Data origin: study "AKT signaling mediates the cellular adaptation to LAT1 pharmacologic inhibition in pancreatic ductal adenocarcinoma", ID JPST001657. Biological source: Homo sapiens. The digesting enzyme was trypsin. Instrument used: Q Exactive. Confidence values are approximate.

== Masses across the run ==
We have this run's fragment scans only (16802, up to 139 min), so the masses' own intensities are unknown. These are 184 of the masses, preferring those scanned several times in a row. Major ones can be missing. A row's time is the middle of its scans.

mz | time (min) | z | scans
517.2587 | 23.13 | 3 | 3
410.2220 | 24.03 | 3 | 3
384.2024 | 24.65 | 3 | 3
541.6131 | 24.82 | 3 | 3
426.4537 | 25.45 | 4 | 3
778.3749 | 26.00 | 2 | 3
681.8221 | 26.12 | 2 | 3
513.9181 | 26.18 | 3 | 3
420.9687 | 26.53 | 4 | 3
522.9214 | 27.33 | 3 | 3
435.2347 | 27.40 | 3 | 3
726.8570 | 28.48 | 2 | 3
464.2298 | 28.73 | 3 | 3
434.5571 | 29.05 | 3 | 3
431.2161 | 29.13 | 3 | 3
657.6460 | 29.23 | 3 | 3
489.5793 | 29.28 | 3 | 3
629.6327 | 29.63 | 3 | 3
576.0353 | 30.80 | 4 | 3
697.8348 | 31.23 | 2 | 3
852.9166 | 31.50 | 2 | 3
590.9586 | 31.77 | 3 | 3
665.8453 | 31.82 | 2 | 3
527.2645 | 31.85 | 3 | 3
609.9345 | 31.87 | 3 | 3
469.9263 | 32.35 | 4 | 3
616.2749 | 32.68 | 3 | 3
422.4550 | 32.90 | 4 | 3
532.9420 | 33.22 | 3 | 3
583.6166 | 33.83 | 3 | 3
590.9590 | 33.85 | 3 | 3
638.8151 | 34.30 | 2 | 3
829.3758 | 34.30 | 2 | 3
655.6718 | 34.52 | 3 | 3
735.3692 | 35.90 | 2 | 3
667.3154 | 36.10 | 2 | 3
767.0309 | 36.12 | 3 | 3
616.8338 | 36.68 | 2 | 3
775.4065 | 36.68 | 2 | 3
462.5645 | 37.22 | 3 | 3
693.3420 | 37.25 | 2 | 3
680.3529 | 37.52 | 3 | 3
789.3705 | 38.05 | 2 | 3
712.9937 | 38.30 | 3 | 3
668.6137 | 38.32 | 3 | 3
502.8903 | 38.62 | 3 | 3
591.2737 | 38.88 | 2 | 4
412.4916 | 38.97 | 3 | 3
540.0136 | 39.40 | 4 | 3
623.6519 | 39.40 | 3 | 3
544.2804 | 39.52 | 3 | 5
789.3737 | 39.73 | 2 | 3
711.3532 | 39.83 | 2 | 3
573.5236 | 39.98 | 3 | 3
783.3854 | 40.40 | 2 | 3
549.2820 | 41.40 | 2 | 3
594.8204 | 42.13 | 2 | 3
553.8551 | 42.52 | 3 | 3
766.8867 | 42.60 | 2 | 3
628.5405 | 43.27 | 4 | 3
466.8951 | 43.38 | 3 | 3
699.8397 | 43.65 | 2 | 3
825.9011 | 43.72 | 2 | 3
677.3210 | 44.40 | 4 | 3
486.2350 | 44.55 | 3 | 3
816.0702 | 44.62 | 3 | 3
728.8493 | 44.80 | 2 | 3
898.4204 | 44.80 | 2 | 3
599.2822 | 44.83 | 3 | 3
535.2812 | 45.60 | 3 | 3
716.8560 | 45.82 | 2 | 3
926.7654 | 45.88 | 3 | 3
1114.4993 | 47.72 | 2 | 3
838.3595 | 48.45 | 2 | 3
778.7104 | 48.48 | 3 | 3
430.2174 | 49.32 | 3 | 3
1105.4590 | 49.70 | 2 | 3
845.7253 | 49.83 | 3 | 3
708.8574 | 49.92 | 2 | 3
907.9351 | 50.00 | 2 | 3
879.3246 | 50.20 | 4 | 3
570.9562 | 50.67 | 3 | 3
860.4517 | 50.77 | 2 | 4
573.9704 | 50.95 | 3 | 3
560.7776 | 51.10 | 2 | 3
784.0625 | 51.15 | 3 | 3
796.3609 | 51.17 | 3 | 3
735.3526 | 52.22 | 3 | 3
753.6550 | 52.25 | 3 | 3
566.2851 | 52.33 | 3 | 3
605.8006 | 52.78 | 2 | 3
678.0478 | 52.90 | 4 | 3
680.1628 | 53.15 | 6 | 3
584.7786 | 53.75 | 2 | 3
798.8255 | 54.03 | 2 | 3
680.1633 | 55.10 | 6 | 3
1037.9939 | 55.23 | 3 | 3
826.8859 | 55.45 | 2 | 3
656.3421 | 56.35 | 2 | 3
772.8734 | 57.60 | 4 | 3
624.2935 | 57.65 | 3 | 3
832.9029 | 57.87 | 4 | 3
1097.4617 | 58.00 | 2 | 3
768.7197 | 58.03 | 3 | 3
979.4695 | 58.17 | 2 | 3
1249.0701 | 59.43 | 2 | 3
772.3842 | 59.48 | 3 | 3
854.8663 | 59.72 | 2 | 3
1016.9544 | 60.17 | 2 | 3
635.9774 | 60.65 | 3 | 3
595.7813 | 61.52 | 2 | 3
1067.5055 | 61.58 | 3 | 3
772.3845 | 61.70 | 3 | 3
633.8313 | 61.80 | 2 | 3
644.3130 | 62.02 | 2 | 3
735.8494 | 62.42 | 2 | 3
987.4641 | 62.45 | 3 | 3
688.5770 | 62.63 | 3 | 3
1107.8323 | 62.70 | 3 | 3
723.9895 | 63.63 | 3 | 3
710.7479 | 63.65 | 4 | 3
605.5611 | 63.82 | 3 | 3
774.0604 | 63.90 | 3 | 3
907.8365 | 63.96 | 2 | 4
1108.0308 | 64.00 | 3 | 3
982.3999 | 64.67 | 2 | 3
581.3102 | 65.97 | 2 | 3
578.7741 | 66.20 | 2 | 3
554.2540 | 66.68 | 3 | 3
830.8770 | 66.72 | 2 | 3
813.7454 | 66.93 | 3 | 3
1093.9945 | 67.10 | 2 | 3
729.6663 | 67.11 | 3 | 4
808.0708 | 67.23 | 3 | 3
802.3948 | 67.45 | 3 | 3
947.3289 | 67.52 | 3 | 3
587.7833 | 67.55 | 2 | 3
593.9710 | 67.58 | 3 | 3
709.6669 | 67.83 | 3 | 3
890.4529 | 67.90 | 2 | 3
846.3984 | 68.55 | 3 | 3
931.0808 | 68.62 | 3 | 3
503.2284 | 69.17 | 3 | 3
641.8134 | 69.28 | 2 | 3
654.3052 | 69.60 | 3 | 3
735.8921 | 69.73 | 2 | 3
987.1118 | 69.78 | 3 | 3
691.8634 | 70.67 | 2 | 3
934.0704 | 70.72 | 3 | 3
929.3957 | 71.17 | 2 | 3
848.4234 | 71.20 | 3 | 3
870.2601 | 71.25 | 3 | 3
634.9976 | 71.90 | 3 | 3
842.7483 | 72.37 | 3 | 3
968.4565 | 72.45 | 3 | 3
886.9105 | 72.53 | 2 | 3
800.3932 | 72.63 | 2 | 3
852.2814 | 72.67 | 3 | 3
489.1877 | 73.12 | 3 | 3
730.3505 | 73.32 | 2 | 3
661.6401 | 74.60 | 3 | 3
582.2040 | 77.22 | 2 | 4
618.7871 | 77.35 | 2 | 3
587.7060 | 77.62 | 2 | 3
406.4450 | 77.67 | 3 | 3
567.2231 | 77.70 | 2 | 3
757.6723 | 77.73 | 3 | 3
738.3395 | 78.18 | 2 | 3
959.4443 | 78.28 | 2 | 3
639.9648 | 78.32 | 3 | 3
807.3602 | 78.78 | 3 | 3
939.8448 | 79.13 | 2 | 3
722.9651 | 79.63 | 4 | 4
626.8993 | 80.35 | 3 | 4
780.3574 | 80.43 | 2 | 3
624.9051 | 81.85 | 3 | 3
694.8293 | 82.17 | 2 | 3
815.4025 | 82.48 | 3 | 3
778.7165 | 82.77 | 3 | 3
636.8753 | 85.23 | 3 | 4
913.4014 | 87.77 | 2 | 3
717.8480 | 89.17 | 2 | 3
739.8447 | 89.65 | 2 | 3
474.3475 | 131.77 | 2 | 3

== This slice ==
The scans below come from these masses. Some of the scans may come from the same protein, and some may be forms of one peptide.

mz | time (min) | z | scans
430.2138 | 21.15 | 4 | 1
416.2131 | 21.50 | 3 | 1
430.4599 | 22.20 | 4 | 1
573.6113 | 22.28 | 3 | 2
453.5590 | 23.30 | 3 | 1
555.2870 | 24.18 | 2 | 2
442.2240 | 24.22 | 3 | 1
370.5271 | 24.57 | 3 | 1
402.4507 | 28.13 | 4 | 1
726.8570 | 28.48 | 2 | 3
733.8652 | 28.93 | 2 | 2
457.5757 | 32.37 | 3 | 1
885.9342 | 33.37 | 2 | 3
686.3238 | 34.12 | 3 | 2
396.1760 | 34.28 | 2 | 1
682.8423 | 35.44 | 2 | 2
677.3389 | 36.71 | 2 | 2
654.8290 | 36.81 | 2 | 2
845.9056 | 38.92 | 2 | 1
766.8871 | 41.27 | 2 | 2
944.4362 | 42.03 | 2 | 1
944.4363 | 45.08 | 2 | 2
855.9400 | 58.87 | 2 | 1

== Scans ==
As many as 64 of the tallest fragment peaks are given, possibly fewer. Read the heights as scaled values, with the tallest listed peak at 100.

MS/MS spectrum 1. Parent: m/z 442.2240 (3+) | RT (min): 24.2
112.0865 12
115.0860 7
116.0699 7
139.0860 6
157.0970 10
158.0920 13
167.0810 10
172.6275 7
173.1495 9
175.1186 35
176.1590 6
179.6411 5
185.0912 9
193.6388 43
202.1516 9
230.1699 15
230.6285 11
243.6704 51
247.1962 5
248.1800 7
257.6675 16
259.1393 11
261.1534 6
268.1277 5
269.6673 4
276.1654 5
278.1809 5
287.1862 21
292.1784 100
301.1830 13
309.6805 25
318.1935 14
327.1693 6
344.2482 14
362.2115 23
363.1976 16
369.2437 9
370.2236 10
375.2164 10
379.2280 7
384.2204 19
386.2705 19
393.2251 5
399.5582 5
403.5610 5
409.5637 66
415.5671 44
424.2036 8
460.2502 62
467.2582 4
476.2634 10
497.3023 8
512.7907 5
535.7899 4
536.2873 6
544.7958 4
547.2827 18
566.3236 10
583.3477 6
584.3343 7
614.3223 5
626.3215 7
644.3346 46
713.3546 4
Top hit: (tmt)-RQS(ph)PSPSTR, 99%
Interpreted peaks:
292.1784,b3-H3PO4++
409.5637,precursor-H3PO4+++
460.2502,y4
644.3346,y6
193.6388,b1++
175.1186,y1
384.2204,b5-H3PO4++
386.2705,b1
547.2827,y5
363.1976,y3
257.6675,b2++
230.1699,intact tag
158.0920,y1-NH3
112.0865,R-NH3 immonium
259.1393,y2-NH3
230.6285,y4++
167.0810,int. PS-H2O
157.0970,int. PS-CO
476.2634,b7-H3PO4++
185.0912,int. PS
497.3023,b2-NH3
424.2036,b5-H2O++
626.3215,y6-H2O
583.3477,b3-H3PO4
276.1654,y2
713.3546,y7-H3PO4

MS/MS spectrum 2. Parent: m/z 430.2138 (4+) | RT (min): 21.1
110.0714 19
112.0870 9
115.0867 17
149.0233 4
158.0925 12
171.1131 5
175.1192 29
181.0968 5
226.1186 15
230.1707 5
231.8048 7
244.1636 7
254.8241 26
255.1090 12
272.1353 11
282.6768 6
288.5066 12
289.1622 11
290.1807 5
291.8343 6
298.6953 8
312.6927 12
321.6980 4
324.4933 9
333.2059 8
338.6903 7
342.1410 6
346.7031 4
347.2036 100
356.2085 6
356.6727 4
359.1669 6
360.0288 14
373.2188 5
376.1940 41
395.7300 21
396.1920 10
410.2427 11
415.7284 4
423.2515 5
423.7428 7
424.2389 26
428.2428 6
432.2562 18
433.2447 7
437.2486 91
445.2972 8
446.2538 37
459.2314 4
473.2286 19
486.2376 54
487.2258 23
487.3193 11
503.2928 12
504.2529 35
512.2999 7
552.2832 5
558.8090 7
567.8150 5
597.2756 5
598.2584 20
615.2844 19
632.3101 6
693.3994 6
Top hit: (tmt)-TRHS(ph)PTPQQSNR, 98%
Interpreted peaks:
347.2036,b4-H3PO4++
486.2376,y4-H2O
376.1940,y3
446.2538,b6-H3PO4++
504.2529,y4
175.1192,y1
487.2258,y4-NH3
395.7300,b5-H3PO4++
615.2844,y5-NH3
110.0714,H immonium
226.1186,int. PQ
312.6927,b3++
158.0925,y1-NH3
272.1353,y2-NH3
289.1622,y2
487.3193,b2
396.1920,b4++
112.0870,R-NH3 immonium
244.1636,b2++
558.8090,b8-H3PO4++
359.1669,y3-NH3
632.3101,y5
693.3994,b4-H3PO4
230.1707,intact tag
356.6727,y6-NH3++

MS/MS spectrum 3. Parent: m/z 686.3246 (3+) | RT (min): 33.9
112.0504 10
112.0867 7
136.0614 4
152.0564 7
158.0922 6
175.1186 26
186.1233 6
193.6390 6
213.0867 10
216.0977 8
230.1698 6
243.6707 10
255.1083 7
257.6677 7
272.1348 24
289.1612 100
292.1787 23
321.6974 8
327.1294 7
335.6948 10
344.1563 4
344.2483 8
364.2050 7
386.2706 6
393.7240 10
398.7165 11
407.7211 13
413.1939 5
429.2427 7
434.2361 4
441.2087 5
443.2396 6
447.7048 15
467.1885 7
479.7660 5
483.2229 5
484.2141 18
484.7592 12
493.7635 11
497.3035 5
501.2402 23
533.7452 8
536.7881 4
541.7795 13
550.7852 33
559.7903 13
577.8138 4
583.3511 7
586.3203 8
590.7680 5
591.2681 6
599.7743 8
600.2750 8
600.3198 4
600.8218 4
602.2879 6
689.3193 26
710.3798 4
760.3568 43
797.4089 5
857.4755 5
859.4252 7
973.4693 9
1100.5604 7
Top hit: (tmt)-RQS(ph)SGSATNVASTPDNR, 95%
Interpreted peaks:
289.1612,y2
760.3568,y7
550.7852,b9-H3PO4++
175.1186,y1
689.3193,y6
272.1348,y2-NH3
501.2402,y4
292.1787,b3-H3PO4++
484.2141,y4-NH3
447.7048,b6-H2O++
407.7211,b6-H3PO4++
493.7635,b8-H3PO4++
213.0867,int. PD
335.6948,b4-H3PO4++
973.4693,y9
216.0977,int. TN
600.2750,b9++ 13C
533.7452,b8-H2O++
599.7743,b9++
583.3511,b3-H3PO4
364.2050,b5-H3PO4++
112.0867,R-NH3 immonium
859.4252,y8
257.6677,b2++
1100.5604,b9-H3PO4
327.1294,int. PDN
386.2706,b1
230.1698,intact tag
193.6390,b1++
443.2396,b7-H3PO4++
158.0922,y1-NH3
602.2879,y5
591.2681,b9-H2O++ 13C
590.7680,b9-H2O++
413.1939,b5++
497.3035,b2-NH3
600.8218,b10-H3PO4++ 13C
600.3198,b10-H3PO4++

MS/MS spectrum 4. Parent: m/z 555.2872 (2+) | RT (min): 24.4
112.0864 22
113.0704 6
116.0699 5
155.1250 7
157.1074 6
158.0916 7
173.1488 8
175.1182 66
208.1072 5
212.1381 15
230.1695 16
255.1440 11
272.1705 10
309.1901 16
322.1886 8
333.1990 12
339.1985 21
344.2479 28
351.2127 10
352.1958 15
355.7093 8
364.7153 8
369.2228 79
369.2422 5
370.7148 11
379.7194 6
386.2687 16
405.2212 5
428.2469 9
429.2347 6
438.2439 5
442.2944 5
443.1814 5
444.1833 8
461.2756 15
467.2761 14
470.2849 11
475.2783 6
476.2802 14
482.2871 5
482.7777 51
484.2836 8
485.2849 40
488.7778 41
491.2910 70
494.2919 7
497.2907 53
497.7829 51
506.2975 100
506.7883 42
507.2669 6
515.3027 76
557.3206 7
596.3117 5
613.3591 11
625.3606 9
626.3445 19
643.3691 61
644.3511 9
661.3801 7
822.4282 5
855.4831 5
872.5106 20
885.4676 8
Top hit: (tmt)-RTSS(ph)PPR, 95%
Interpreted peaks:
506.2975,precursor-H3PO4++
369.2228,y3
175.1182,y1
643.3691,b4-H3PO4
112.0864,R-NH3 immonium
230.1695,intact tag
386.2687,b1
352.1958,y3-NH3
255.1440,y2-NH3
470.2849,b2-NH3
370.7148,b5-H3PO4++
272.1705,y2
351.2127,y3-H2O
322.1886,b4-H3PO4++
557.3206,b3-NH3
158.0916,y1-NH3
157.1074,y1-H2O
438.2439,y4-H3PO4

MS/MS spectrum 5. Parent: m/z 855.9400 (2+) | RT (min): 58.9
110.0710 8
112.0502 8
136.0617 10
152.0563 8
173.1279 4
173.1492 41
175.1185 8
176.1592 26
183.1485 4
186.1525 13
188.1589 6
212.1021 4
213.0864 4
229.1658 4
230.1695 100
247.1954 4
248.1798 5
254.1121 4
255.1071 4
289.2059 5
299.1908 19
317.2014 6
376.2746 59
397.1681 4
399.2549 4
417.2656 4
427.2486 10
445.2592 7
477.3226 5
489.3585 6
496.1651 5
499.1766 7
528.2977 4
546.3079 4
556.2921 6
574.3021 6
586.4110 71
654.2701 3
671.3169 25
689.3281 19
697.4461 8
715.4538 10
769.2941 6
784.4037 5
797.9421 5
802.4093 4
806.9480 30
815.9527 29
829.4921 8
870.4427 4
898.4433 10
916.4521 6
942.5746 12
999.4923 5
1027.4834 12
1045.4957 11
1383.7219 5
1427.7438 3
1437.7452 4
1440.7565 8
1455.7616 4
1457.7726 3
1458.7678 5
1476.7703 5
Top hit: (tmt)-S(ph)QEDLNEPIK(tmt), 99%
Interpreted peaks:
230.1695,intact tag
586.4110,y3
376.2746,y1
806.9480,precursor-H3PO4++
671.3169,b4-H3PO4
1027.4834,b7-H3PO4
942.5746,y6
715.4538,y4
898.4433,b6-H3PO4
427.2486,b2-H3PO4
697.4461,y4-H2O
829.4921,y5
489.3585,y2
769.2941,b4
556.2921,b3-H3PO4
784.4037,b5-H3PO4
397.1681,b1
654.2701,b3

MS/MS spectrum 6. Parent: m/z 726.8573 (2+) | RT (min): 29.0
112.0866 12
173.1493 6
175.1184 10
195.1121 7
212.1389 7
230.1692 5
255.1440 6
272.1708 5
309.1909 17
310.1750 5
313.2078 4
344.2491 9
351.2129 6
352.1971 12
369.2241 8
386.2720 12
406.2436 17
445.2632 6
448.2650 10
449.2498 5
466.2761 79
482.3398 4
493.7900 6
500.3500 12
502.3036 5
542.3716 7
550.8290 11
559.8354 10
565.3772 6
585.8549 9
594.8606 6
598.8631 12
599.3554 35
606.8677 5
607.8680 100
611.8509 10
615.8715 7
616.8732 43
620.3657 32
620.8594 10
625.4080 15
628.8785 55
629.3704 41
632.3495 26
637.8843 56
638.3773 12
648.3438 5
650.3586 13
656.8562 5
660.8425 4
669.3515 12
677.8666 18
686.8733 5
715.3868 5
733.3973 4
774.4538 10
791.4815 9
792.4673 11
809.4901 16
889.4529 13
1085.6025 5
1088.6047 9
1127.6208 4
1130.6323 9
Top hit: (tmt)-RRT(ph)PS(ph)PPPR, 99%
Interpreted peaks:
466.2761,y4
632.3495,y6-H3PO4
677.8666,precursor-H3PO4++
625.4080,b3-H3PO4
889.4529,b5-H3PO4
386.2720,b1
352.1971,y3-NH3
112.0866,R-NH3 immonium
448.2650,y4-H2O
175.1184,y1
369.2241,y3
542.3716,b2
351.2129,y3-H2O
255.1440,y2-NH3
449.2498,y4-NH3
272.1708,y2
230.1692,intact tag

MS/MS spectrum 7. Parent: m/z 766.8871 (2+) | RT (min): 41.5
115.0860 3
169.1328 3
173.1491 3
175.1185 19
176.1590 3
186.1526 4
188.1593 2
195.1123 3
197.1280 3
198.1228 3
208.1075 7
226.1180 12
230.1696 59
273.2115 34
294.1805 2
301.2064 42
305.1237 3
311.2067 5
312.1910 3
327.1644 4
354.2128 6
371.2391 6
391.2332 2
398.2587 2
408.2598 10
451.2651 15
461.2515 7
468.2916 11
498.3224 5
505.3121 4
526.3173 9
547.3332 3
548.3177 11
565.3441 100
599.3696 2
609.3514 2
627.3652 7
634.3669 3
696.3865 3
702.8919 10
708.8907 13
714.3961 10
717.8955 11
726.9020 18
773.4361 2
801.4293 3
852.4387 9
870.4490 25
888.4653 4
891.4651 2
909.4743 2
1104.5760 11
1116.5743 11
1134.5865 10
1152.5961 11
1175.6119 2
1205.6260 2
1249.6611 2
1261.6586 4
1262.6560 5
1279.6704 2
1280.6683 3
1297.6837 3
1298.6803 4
Top hit: (tmt)-APQTSSS(ph)PPPVR, 99%
Interpreted peaks:
565.3441,y5
230.1696,intact tag
301.2064,b1
273.2115,a1
870.4490,b7-H3PO4
175.1185,y1
451.2651,y4-NH3
226.1180,int. PQ
548.3177,y5-NH3
468.2916,y4
717.8955,precursor-H3PO4++
1134.5865,y11-H3PO4
714.3961,b5
526.3173,b3
627.3652,b4
354.2128,y3-NH3
371.2391,y3
498.3224,a3
327.1644,int. PQT
195.1123,int. PP
696.3865,b5-H2O
801.4293,b6
634.3669,y6-H3PO4
198.1228,int. PQ-CO
169.1328,int. PV-CO
197.1280,int. PV
773.4361,a6
391.2332,int. PPPV
599.3696,a4
294.1805,int. PPV
609.3514,b4-H2O
398.2587,b2
909.4743,y9-H3PO4

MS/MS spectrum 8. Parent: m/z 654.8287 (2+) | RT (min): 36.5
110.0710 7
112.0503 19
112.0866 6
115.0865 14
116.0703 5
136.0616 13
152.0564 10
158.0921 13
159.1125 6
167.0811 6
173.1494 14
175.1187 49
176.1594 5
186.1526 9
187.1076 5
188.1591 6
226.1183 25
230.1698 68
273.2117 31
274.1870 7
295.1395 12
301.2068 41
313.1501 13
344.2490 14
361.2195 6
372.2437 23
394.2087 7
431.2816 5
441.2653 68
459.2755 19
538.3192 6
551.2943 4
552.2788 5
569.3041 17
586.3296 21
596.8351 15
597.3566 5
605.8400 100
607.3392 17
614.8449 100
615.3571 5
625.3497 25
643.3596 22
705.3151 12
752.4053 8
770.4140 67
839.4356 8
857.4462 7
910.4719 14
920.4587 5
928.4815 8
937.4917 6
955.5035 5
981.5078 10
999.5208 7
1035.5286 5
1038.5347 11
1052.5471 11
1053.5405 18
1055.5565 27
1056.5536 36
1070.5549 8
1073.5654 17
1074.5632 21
Top hit: (tmt)-AAS(ph)PSPQSVR, 98%
Interpreted peaks:
605.8400,precursor-H3PO4++
441.2653,b3-H3PO4
230.1698,intact tag
770.4140,y7
175.1187,y1
301.2068,b1
273.2117,a1
625.3497,b5-H3PO4
226.1183,int. PQ
372.2437,b2
586.3296,y5
569.3041,y5-NH3
910.4719,y9-H3PO4
344.2490,a2
313.1501,int. SPQ
158.0921,y1-NH3
705.3151,b5-H2O
295.1395,int. SPQ-H2O
839.4356,y8-H3PO4
752.4053,y7-H2O
274.1870,y2
361.2195,y3
159.1125,int. SV-CO
937.4917,b8-H3PO4
112.0866,R-NH3 immonium
538.3192,b4-H3PO4
187.1076,int. SV

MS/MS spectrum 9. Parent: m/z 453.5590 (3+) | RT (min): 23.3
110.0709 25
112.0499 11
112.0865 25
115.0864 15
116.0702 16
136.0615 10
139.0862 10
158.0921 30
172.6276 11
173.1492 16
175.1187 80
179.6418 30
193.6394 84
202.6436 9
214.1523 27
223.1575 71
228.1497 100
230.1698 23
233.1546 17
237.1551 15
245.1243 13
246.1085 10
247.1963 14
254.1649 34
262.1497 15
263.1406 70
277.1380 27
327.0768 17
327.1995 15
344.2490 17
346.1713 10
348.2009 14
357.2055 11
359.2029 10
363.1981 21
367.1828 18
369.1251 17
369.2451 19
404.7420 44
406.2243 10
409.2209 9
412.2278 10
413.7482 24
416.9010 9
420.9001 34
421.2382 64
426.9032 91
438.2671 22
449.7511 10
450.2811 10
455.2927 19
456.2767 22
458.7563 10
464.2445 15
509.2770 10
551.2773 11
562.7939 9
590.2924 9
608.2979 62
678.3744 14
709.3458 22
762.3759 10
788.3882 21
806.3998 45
Top hit: (tmt)-RS(ph)PTGSTTSR, 99%
Interpreted peaks:
228.1497,b2-H3PO4++
193.6394,b1++
175.1187,y1
608.2979,y6
806.3998,y8
420.9001,precursor-H3PO4+++
158.0921,y1-NH3
277.1380,b2++
112.0865,R-NH3 immonium
230.1698,intact tag
709.3458,y7
363.1981,y3
788.3882,y8-H2O
455.2927,b2-H3PO4
367.1828,b4-H2O++
464.2445,y4
262.1497,y2
327.1995,b4-H3PO4++
245.1243,y2-NH3
551.2773,y5
449.7511,b7-H3PO4++
346.1713,y3-NH3
246.1085,int. TGS
590.2924,y6-H2O

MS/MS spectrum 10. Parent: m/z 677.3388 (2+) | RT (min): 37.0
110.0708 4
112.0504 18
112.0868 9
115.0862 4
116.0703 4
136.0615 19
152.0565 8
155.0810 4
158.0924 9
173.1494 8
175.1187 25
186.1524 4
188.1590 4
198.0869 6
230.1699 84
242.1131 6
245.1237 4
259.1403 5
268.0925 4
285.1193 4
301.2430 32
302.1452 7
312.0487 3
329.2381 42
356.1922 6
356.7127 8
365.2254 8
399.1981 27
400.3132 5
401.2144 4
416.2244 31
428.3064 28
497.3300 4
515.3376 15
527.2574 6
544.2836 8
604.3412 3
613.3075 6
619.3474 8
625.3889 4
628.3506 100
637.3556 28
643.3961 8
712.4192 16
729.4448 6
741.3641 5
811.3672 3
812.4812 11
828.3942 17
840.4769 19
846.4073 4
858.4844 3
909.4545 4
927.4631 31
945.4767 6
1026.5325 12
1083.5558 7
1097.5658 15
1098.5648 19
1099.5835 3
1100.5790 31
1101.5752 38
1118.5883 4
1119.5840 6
Top hit: (tmt)-VVSQS(ph)QPGSR, 99%
Interpreted peaks:
628.3506,precursor-H3PO4++
230.1699,intact tag
329.2381,b1
301.2430,a1
416.2244,y4
927.4631,y9-H3PO4
428.3064,b2
399.1981,y4-NH3
175.1187,y1
840.4769,b6-H3PO4
828.3942,y8-H3PO4
712.4192,b5-H3PO4
515.3376,b3
112.0868,R-NH3 immonium
158.0924,y1-NH3
643.3961,b4
544.2836,y5
302.1452,y3-NH3
527.2574,y5-NH3
242.1131,int. PGS
613.3075,y6-H3PO4
400.3132,a2
741.3641,y7-H3PO4
497.3300,b3-H2O
155.0810,int. PG
625.3889,b4-H2O
245.1237,y2-NH3

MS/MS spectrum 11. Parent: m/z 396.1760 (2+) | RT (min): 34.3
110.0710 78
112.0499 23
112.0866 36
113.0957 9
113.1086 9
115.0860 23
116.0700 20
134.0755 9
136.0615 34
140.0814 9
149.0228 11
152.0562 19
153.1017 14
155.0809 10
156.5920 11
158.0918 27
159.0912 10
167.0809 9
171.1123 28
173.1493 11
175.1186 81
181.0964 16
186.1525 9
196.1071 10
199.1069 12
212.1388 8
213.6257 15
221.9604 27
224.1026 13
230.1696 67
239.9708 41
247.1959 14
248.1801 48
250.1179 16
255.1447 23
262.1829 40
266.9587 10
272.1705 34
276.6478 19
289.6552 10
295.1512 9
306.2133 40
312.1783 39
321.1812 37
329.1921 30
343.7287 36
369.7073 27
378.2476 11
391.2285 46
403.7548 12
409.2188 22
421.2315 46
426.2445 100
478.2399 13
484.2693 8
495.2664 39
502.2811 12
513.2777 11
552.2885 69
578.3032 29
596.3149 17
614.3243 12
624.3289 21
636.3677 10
Top hit: (ac)-T(ph)AAPGPR, 15%; (ac)-T(ph)APAGPR, 15%; another sequence or form, 70%
These differ by one swap of neighbours.
Interpreted peaks for the leading candidate:
426.2445,y4
175.1186,y1
112.0866,R-NH3 immonium
272.1705,y2
329.1921,y3
158.0918,y1-NH3
255.1447,y2-NH3
409.2188,y4-NH3
213.6257,y4++

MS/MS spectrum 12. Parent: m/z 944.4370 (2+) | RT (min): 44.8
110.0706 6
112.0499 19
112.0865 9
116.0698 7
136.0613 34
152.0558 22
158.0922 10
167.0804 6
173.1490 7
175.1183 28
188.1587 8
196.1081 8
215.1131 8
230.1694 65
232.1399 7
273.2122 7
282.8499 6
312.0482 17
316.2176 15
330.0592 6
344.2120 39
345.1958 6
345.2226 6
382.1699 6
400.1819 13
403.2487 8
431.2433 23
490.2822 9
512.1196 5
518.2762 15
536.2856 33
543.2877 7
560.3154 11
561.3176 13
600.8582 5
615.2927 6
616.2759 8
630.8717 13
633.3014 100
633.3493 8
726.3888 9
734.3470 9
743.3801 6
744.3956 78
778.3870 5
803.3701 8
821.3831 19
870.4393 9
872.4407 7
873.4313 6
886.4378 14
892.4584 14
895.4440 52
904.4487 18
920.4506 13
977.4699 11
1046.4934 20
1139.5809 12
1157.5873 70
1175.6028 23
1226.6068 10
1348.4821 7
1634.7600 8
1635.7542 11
Top hit: (tmt)-NSS(ph)N(deam)TSVGSPSNTIGR, 70%; (tmt)-NSSNTSVGS(ph)PSNTIGR via the M+1 peak, 15%
Interpreted peaks for the leading candidate:
744.3956,y7
1157.5873,y12-H2O
230.1694,intact tag
895.4440,precursor-H3PO4++
344.2120,b1
175.1183,y1
1175.6028,y12
431.2433,b2
1046.4934,b9-H3PO4
316.2176,a1
400.1819,int. PSNT
560.3154,y5
158.0922,y1-NH3
870.4393,y9-H2O
112.0865,R-NH3 immonium
726.3888,y7-H2O
803.3701,b6-H3PO4
403.2487,a2
215.1131,y2-NH3
543.2877,y5-NH3
232.1399,y2
345.2226,y3
615.2927,b4-H3PO4

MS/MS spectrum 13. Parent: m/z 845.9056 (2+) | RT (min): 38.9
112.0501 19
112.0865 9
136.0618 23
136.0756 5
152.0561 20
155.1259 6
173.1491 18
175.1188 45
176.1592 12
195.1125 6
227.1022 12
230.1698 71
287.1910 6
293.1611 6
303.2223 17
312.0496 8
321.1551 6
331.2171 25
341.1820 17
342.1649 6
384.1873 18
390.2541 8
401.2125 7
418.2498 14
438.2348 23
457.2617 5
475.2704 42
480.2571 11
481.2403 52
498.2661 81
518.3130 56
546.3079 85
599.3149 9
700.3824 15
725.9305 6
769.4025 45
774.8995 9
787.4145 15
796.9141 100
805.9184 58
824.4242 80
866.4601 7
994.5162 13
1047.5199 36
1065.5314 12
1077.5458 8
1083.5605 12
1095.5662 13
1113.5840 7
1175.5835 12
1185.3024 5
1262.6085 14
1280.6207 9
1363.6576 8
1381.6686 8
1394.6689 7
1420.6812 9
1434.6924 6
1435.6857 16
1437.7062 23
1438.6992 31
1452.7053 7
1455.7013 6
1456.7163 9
Top hit: (tmt)-TSGAPGS(ph)PQTPPER, 99%
Interpreted peaks:
796.9141,precursor-H3PO4++
546.3079,b4
498.2661,y4
824.4242,y7
230.1698,intact tag
518.3130,a4
481.2403,y4-NH3
769.4025,b7-H3PO4
175.1188,y1
475.2704,b3
1047.5199,y10-H3PO4
331.2171,b1
384.1873,y3-NH3
303.2223,a1
700.3824,b6
418.2498,b2
1262.6085,y13-H3PO4
994.5162,b9-H3PO4
1095.5662,b10-H3PO4
1175.5835,y12-H3PO4
227.1022,int. PE
480.2571,y4-H2O
112.0865,R-NH3 immonium
599.3149,y5
390.2541,a2
866.4601,b8-H3PO4
401.2125,y3
195.1125,int. PP
457.2617,b3-H2O

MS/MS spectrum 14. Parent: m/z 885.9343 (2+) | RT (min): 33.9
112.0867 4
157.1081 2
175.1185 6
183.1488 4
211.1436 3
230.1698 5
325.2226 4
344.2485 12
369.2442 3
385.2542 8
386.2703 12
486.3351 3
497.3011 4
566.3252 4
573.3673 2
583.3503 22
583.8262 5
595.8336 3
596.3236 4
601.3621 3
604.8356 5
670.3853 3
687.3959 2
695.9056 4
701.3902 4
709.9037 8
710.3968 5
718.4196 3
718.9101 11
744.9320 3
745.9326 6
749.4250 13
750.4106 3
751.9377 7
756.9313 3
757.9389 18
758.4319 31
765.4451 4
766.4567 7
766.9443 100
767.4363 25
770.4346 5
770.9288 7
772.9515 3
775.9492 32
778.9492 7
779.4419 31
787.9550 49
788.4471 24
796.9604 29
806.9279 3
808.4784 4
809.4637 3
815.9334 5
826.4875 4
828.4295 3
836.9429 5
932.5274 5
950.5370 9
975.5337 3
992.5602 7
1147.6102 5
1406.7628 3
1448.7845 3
Top hit: (tmt)-RQS(ph)PS(ph)PSTRPIR, 80%; another sequence or form, 20%
Interpreted peaks:
583.3503,b3-H3PO4
386.2703,b1
385.2542,y3
992.5602,y9-H3PO4
175.1185,y1
836.9429,precursor-H3PO4++
230.1698,intact tag
826.4875,y7
808.4784,y7-H2O
497.3011,b2-NH3
112.0867,R-NH3 immonium
809.4637,y7-NH3
486.3351,a2
157.1081,y1-H2O

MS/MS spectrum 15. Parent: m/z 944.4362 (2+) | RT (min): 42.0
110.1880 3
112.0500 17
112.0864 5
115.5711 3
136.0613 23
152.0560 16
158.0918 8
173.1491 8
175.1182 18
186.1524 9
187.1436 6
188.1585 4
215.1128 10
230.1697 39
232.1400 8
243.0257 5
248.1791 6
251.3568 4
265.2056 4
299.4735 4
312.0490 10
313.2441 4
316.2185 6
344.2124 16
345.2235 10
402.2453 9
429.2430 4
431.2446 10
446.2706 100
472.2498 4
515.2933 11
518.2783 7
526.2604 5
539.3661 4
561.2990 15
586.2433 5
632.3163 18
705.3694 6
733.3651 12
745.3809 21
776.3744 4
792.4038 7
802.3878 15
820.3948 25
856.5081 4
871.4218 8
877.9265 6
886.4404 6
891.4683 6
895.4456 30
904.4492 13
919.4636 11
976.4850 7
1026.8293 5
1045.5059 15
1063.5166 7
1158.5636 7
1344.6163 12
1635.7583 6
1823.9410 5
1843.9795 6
Top hit: (tmt)-NSSNTSVGSPS(ph)N(deam)TIGR, 90%
Interpreted peaks:
446.2706,y4
230.1697,intact tag
895.4456,precursor-H3PO4++
820.3948,b6
175.1182,y1
632.3163,b4
344.2124,b1
1045.5059,b9-H2O
802.3878,b6-H2O
561.2990,y5
733.3651,b5
1344.6163,b12-H3PO4
919.4636,b7
431.2446,b2
345.2235,y3
215.1128,y2-NH3
232.1400,y2
871.4218,y9-H3PO4
158.0918,y1-NH3
792.4038,a6
518.2783,b3
1158.5636,y12-H3PO4
976.4850,b8
1063.5166,b9
891.4683,a7
705.3694,a5
316.2185,a1
112.0864,R-NH3 immonium
429.2430,y4-NH3

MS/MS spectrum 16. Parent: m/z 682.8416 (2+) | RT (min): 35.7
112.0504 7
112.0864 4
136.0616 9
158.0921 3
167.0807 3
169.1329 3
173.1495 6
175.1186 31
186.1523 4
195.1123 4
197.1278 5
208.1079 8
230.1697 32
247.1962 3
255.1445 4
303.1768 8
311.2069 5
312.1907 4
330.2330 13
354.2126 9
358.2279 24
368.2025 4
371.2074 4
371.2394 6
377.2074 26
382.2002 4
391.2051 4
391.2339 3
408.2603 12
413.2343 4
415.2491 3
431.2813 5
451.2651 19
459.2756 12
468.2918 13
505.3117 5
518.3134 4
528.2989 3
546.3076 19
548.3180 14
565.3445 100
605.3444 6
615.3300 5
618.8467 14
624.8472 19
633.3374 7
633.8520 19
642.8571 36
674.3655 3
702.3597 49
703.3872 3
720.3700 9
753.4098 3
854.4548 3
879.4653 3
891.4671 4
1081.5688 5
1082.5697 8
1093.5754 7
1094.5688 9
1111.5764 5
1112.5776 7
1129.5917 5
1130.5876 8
Against scan 7, the neutral mass is about 168.09 Da lighter. Recurring here: that scan's y1, y3, y4 and y5. Shifted by that mass: scan 7's b3 to 358.2279 (b1 here), b4 to 459.2756 (b2 here), b5 to 546.3076 (b3 here), b6 to 633.3374 (b4 here).
Top hit: (tmt)-QTSSS(ph)PPPVR, 95%
Interpreted peaks:
565.3445,y5
702.3597,b5-H3PO4
230.1697,intact tag
175.1186,y1
358.2279,b1
451.2651,y4-NH3
546.3076,b3
633.8520,precursor-H3PO4++
548.3180,y5-NH3
468.2918,y4
330.2330,a1
459.2756,b2
354.2126,y3-NH3
633.3374,b4
371.2394,y3
605.3444,a4
431.2813,a2
197.1278,int. PV
615.3300,b4-H2O
518.3134,a3
112.0864,R-NH3 immonium
195.1123,int. PP
169.1329,int. PV-CO
391.2339,int. PPPV
158.0921,y1-NH3
528.2989,b3-H2O

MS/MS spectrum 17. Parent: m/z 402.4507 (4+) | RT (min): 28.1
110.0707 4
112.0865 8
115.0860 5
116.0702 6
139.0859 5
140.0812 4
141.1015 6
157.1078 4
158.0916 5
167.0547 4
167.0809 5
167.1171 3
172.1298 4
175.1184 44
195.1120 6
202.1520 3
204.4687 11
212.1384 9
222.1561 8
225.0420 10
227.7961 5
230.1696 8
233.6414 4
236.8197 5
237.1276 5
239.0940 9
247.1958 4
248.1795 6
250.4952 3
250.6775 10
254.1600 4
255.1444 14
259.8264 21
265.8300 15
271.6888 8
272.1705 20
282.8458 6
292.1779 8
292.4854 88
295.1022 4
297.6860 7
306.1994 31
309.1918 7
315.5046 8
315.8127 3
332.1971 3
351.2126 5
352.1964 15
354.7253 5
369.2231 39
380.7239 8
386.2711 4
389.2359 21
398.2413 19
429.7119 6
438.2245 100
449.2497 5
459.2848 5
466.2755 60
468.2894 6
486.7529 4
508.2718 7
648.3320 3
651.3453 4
Top hit: (tmt)-RRS(ph)PS(ph)PAPPPR, 99%
Interpreted peaks:
438.2245,b5-H3PO4++
466.2755,y4
175.1184,y1
369.2231,y3
306.1994,b3-H3PO4++
272.1705,y2
352.1964,y3-NH3
255.1444,y2-NH3
112.0865,R-NH3 immonium
271.6888,b2++
230.1696,intact tag
195.1120,int. PP
158.0916,y1-NH3
237.1276,b3+++
354.7253,b4-H3PO4++
351.2126,y3-H2O
449.2497,y4-NH3
386.2711,b1
233.6414,y4++
486.7529,b6-H3PO4++
157.1078,y1-H2O
254.1600,y2-H2O
167.1171,int. PP-CO

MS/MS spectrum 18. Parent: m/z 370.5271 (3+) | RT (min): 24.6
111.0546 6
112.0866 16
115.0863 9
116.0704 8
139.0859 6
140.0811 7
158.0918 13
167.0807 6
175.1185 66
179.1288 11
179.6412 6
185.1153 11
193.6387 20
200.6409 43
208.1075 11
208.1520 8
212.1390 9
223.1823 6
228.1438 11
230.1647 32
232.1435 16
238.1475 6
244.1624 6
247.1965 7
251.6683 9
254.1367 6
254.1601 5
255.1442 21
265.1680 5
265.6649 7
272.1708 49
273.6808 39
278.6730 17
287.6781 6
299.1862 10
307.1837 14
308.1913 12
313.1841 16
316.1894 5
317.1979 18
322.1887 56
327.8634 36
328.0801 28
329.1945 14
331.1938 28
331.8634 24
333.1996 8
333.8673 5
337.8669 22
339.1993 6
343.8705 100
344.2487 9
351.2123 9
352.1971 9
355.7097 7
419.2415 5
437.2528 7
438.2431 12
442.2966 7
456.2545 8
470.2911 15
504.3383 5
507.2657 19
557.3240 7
Top hit: (tmt)-RTS(ph)SPPR, 50%; (tmt)-RTSS(ph)PPR, 45%
The fragments leave the site open.
Interpreted peaks for the leading candidate:
175.1185,y1
322.1887,b4-H3PO4++
272.1708,y2
337.8669,precursor-H3PO4+++
255.1442,y2-NH3
193.6387,b1++
278.6730,b3-H3PO4++
112.0866,R-NH3 immonium
470.2911,b2-NH3
158.0918,y1-NH3
438.2431,y4-H2O
185.1153,y3++
352.1971,y3-NH3
351.2123,y3-H2O
456.2545,y4
244.1624,b2++
419.2415,b6-H3PO4++
254.1601,y2-H2O

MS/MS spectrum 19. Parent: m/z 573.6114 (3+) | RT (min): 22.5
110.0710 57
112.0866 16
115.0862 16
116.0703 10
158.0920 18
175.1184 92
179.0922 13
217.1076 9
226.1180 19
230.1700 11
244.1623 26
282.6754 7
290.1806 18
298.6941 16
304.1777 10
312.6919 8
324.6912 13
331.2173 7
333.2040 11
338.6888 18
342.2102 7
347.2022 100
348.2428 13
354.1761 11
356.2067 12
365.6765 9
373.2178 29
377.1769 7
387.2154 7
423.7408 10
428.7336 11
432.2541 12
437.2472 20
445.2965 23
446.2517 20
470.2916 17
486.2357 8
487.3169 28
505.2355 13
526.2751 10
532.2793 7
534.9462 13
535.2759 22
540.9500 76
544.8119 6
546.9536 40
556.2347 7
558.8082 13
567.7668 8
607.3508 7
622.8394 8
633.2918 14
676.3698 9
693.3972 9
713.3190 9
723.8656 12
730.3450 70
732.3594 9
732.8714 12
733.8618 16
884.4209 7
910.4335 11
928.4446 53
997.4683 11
Top hit: (tmt)-TRHS(ph)PTPQQSNR via the M+1 peak, 40%; (tmt)-TRHSPTPQQS(ph)N(deam)R, 10%; another sequence or form, 50%
Interpreted peaks for the leading candidate:
347.2022,b4-H3PO4++
175.1184,y1
110.0710,H immonium
487.3169,b2
244.1623,b2++
446.2517,b6-H3PO4++
158.0920,y1-NH3
470.2916,b2-NH3
112.0866,R-NH3 immonium
558.8082,b8-H3PO4++
230.1700,intact tag
910.4335,y8-NH3
354.1761,int. PQQ
304.1777,b3-NH3++
693.3972,b4-H3PO4
312.6919,b3++
622.8394,b9-H3PO4++
486.2357,y4-H2O
607.3508,b3-NH3
331.2173,b1

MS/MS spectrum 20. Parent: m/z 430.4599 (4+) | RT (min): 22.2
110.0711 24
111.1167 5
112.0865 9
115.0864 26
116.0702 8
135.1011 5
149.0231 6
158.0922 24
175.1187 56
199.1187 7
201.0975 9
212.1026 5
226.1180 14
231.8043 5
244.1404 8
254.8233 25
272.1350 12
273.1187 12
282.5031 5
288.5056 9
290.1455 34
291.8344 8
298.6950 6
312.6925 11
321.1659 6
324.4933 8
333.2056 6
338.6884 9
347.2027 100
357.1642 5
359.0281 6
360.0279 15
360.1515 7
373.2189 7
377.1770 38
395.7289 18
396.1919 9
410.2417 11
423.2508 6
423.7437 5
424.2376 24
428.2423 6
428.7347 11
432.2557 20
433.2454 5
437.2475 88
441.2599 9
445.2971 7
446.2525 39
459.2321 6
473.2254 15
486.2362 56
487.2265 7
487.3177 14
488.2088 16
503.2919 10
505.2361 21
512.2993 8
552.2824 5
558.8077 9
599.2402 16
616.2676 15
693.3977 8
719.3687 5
Top hit: not identified

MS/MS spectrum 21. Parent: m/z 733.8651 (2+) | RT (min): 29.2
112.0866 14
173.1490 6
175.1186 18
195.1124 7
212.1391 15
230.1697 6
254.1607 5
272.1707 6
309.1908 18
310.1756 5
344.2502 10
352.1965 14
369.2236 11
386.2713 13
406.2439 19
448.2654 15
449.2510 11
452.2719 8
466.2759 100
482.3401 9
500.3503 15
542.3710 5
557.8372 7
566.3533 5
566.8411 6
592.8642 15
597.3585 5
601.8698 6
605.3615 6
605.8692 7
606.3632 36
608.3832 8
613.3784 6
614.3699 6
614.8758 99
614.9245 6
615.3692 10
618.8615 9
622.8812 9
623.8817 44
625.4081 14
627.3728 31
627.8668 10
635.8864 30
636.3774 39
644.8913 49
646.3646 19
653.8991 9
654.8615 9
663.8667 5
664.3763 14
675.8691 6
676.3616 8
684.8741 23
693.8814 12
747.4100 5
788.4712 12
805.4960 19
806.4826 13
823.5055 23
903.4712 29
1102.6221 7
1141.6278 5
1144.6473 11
Top hit: (tmt)-RRT(ph)PT(ph)PPPR, 99%
Interpreted peaks:
466.2759,y4
903.4712,b5-H3PO4
684.8741,precursor-H3PO4++
646.3646,y6-H3PO4
175.1186,y1
448.2654,y4-H2O
352.1965,y3-NH3
112.0866,R-NH3 immonium
625.4081,b3-H3PO4
386.2713,b1
369.2236,y3
449.2510,y4-NH3
230.1697,intact tag
272.1707,y2
542.3710,b2
254.1607,y2-H2O

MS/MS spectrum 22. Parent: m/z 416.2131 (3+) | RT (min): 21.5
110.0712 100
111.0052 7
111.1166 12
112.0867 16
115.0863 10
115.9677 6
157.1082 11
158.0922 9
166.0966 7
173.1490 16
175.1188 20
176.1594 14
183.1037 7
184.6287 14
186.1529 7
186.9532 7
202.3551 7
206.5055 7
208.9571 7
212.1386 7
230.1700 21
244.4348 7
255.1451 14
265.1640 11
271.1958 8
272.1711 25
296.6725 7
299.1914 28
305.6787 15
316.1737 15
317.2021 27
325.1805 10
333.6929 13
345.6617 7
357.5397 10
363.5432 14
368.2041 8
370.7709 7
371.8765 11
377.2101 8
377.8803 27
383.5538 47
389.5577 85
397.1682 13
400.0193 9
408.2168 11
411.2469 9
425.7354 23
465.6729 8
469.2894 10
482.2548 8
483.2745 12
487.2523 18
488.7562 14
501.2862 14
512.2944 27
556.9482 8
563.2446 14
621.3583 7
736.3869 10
Top hit: (tmt)-S(ph)PSHTRPR, 98%
Interpreted peaks:
110.0712,H immonium
383.5538,precursor-H3PO4+++
512.2944,y4-NH3
272.1711,y2
425.7354,y7++
230.1700,intact tag
175.1188,y1
112.0867,R-NH3 immonium
563.2446,b3-H2O
255.1451,y2-NH3
333.6929,y5++
397.1682,b1
483.2745,b3-H3PO4
265.1640,y4++
157.1082,y1-H2O
736.3869,y6-NH3
325.1805,y5-NH3++
411.2469,y3-NH3
158.0922,y1-NH3
377.2101,y6++
368.2041,y6-H2O++

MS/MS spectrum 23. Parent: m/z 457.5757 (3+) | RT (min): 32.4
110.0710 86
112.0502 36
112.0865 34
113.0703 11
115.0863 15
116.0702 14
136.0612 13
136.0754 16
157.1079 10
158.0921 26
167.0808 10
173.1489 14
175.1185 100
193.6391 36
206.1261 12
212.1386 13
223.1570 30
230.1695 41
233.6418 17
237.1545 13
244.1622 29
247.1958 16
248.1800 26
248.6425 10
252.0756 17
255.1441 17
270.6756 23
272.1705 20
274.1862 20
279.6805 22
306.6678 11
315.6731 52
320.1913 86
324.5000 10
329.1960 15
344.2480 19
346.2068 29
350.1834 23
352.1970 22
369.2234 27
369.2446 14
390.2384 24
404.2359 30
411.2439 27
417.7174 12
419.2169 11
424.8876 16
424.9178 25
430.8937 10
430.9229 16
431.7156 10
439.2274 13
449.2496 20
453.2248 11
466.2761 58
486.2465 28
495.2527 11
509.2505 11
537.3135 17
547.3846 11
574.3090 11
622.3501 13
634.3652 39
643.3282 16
Relative to scan 17, this peptide measures about 236.07 Da lighter. The peaks in common include scan 17's y1, y2, y3, y4 and y4++.
Top hit: (tmt)-RSPS(ph)PAPPPR, 90%; (tmt)-RS(ph)PSPAPPPR, 5%
The fragments leave the site open.
Interpreted peaks for the leading candidate:
175.1185,y1
320.1913,b4-H3PO4++
466.2761,y4
230.1695,intact tag
634.3652,y6
193.6391,b1++
112.0865,R-NH3 immonium
404.2359,b6-H3PO4++
369.2234,y3
158.0921,y1-NH3
424.9178,precursor-H3PO4+++
352.1970,y3-NH3
449.2496,y4-NH3
272.1705,y2
233.6418,y4++
255.1441,y2-NH3
537.3135,y5
237.1545,b2++
453.2248,b6++
157.1079,y1-H2O

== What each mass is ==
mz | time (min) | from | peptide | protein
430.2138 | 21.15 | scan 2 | (tmt)-TRHS(ph)PTPQQSNR | SRRM1
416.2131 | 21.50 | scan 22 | (tmt)-S(ph)PSHTRPR | SRRM1
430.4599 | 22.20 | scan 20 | unlabelled | -
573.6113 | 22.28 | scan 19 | (tmt)-TRHS(ph)PTPQQSNR via the M+1 peak (only a guess) | SRRM1, if the peptide is right
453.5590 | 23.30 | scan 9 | (tmt)-RS(ph)PTGSTTSR | CLASP1
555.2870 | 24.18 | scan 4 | (tmt)-RTSS(ph)PPR | SRRM1
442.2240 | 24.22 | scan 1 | (tmt)-RQS(ph)PSPSTR | SRRM1
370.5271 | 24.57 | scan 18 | (tmt)-RTS(ph)SPPR (site uncertain) | SRRM1
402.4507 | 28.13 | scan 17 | (tmt)-RRS(ph)PS(ph)PAPPPR | SRRM1
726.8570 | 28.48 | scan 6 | (tmt)-RRT(ph)PS(ph)PPPR | SRRM1
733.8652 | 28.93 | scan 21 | (tmt)-RRT(ph)PT(ph)PPPR | SRRM1
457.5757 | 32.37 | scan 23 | (tmt)-RSPS(ph)PAPPPR (site uncertain) | SRRM1
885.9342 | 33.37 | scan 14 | (tmt)-RQS(ph)PS(ph)PSTRPIR (uncertain) | SRRM1, if the peptide is right
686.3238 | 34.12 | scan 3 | (tmt)-RQS(ph)SGSATNVASTPDNR | CLASP1
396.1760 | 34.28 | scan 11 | (ac)-T(ph)AAPGPR (only a guess) | -
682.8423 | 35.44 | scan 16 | (tmt)-QTSSS(ph)PPPVR | SRRM1
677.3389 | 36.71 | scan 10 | (tmt)-VVSQS(ph)QPGSR | a variant or close relative of CLASP1
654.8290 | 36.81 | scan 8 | (tmt)-AAS(ph)PSPQSVR | SRRM1
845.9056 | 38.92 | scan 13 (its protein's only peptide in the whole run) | (tmt)-TSGAPGS(ph)PQTPPER | HEXIM2 (rests on one peptide)
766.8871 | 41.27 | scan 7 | (tmt)-APQTSSS(ph)PPPVR | SRRM1
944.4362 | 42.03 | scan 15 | (tmt)-NSSNTSVGSPS(ph)N(deam)TIGR | CLASP1
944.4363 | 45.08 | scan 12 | (tmt)-NSS(ph)N(deam)TSVGSPSNTIGR (modification uncertain) | CLASP1
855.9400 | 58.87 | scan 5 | (tmt)-S(ph)QEDLNEPIK(tmt) | CLASP1

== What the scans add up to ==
- Scans 1, 2, 4, 6, 7, 8, 16, 17, 18, 21, 22 and 23: 11 peptides of Serine/arginine repetitive matrix protein 1 (SRRM1, Q8IYB3). These scans cover residues 292-299, 377-383, 411-422, 558-568, 570-587, 690-701, 711-719 and 736-745 of its 904 residues. Scans 14 and 19 may belong here too.
- Scans 3, 5, 9, 10, 12 and 15: 5 peptides of CLIP-associating protein 1 (CLASP1, Q7Z460) or of its close relatives.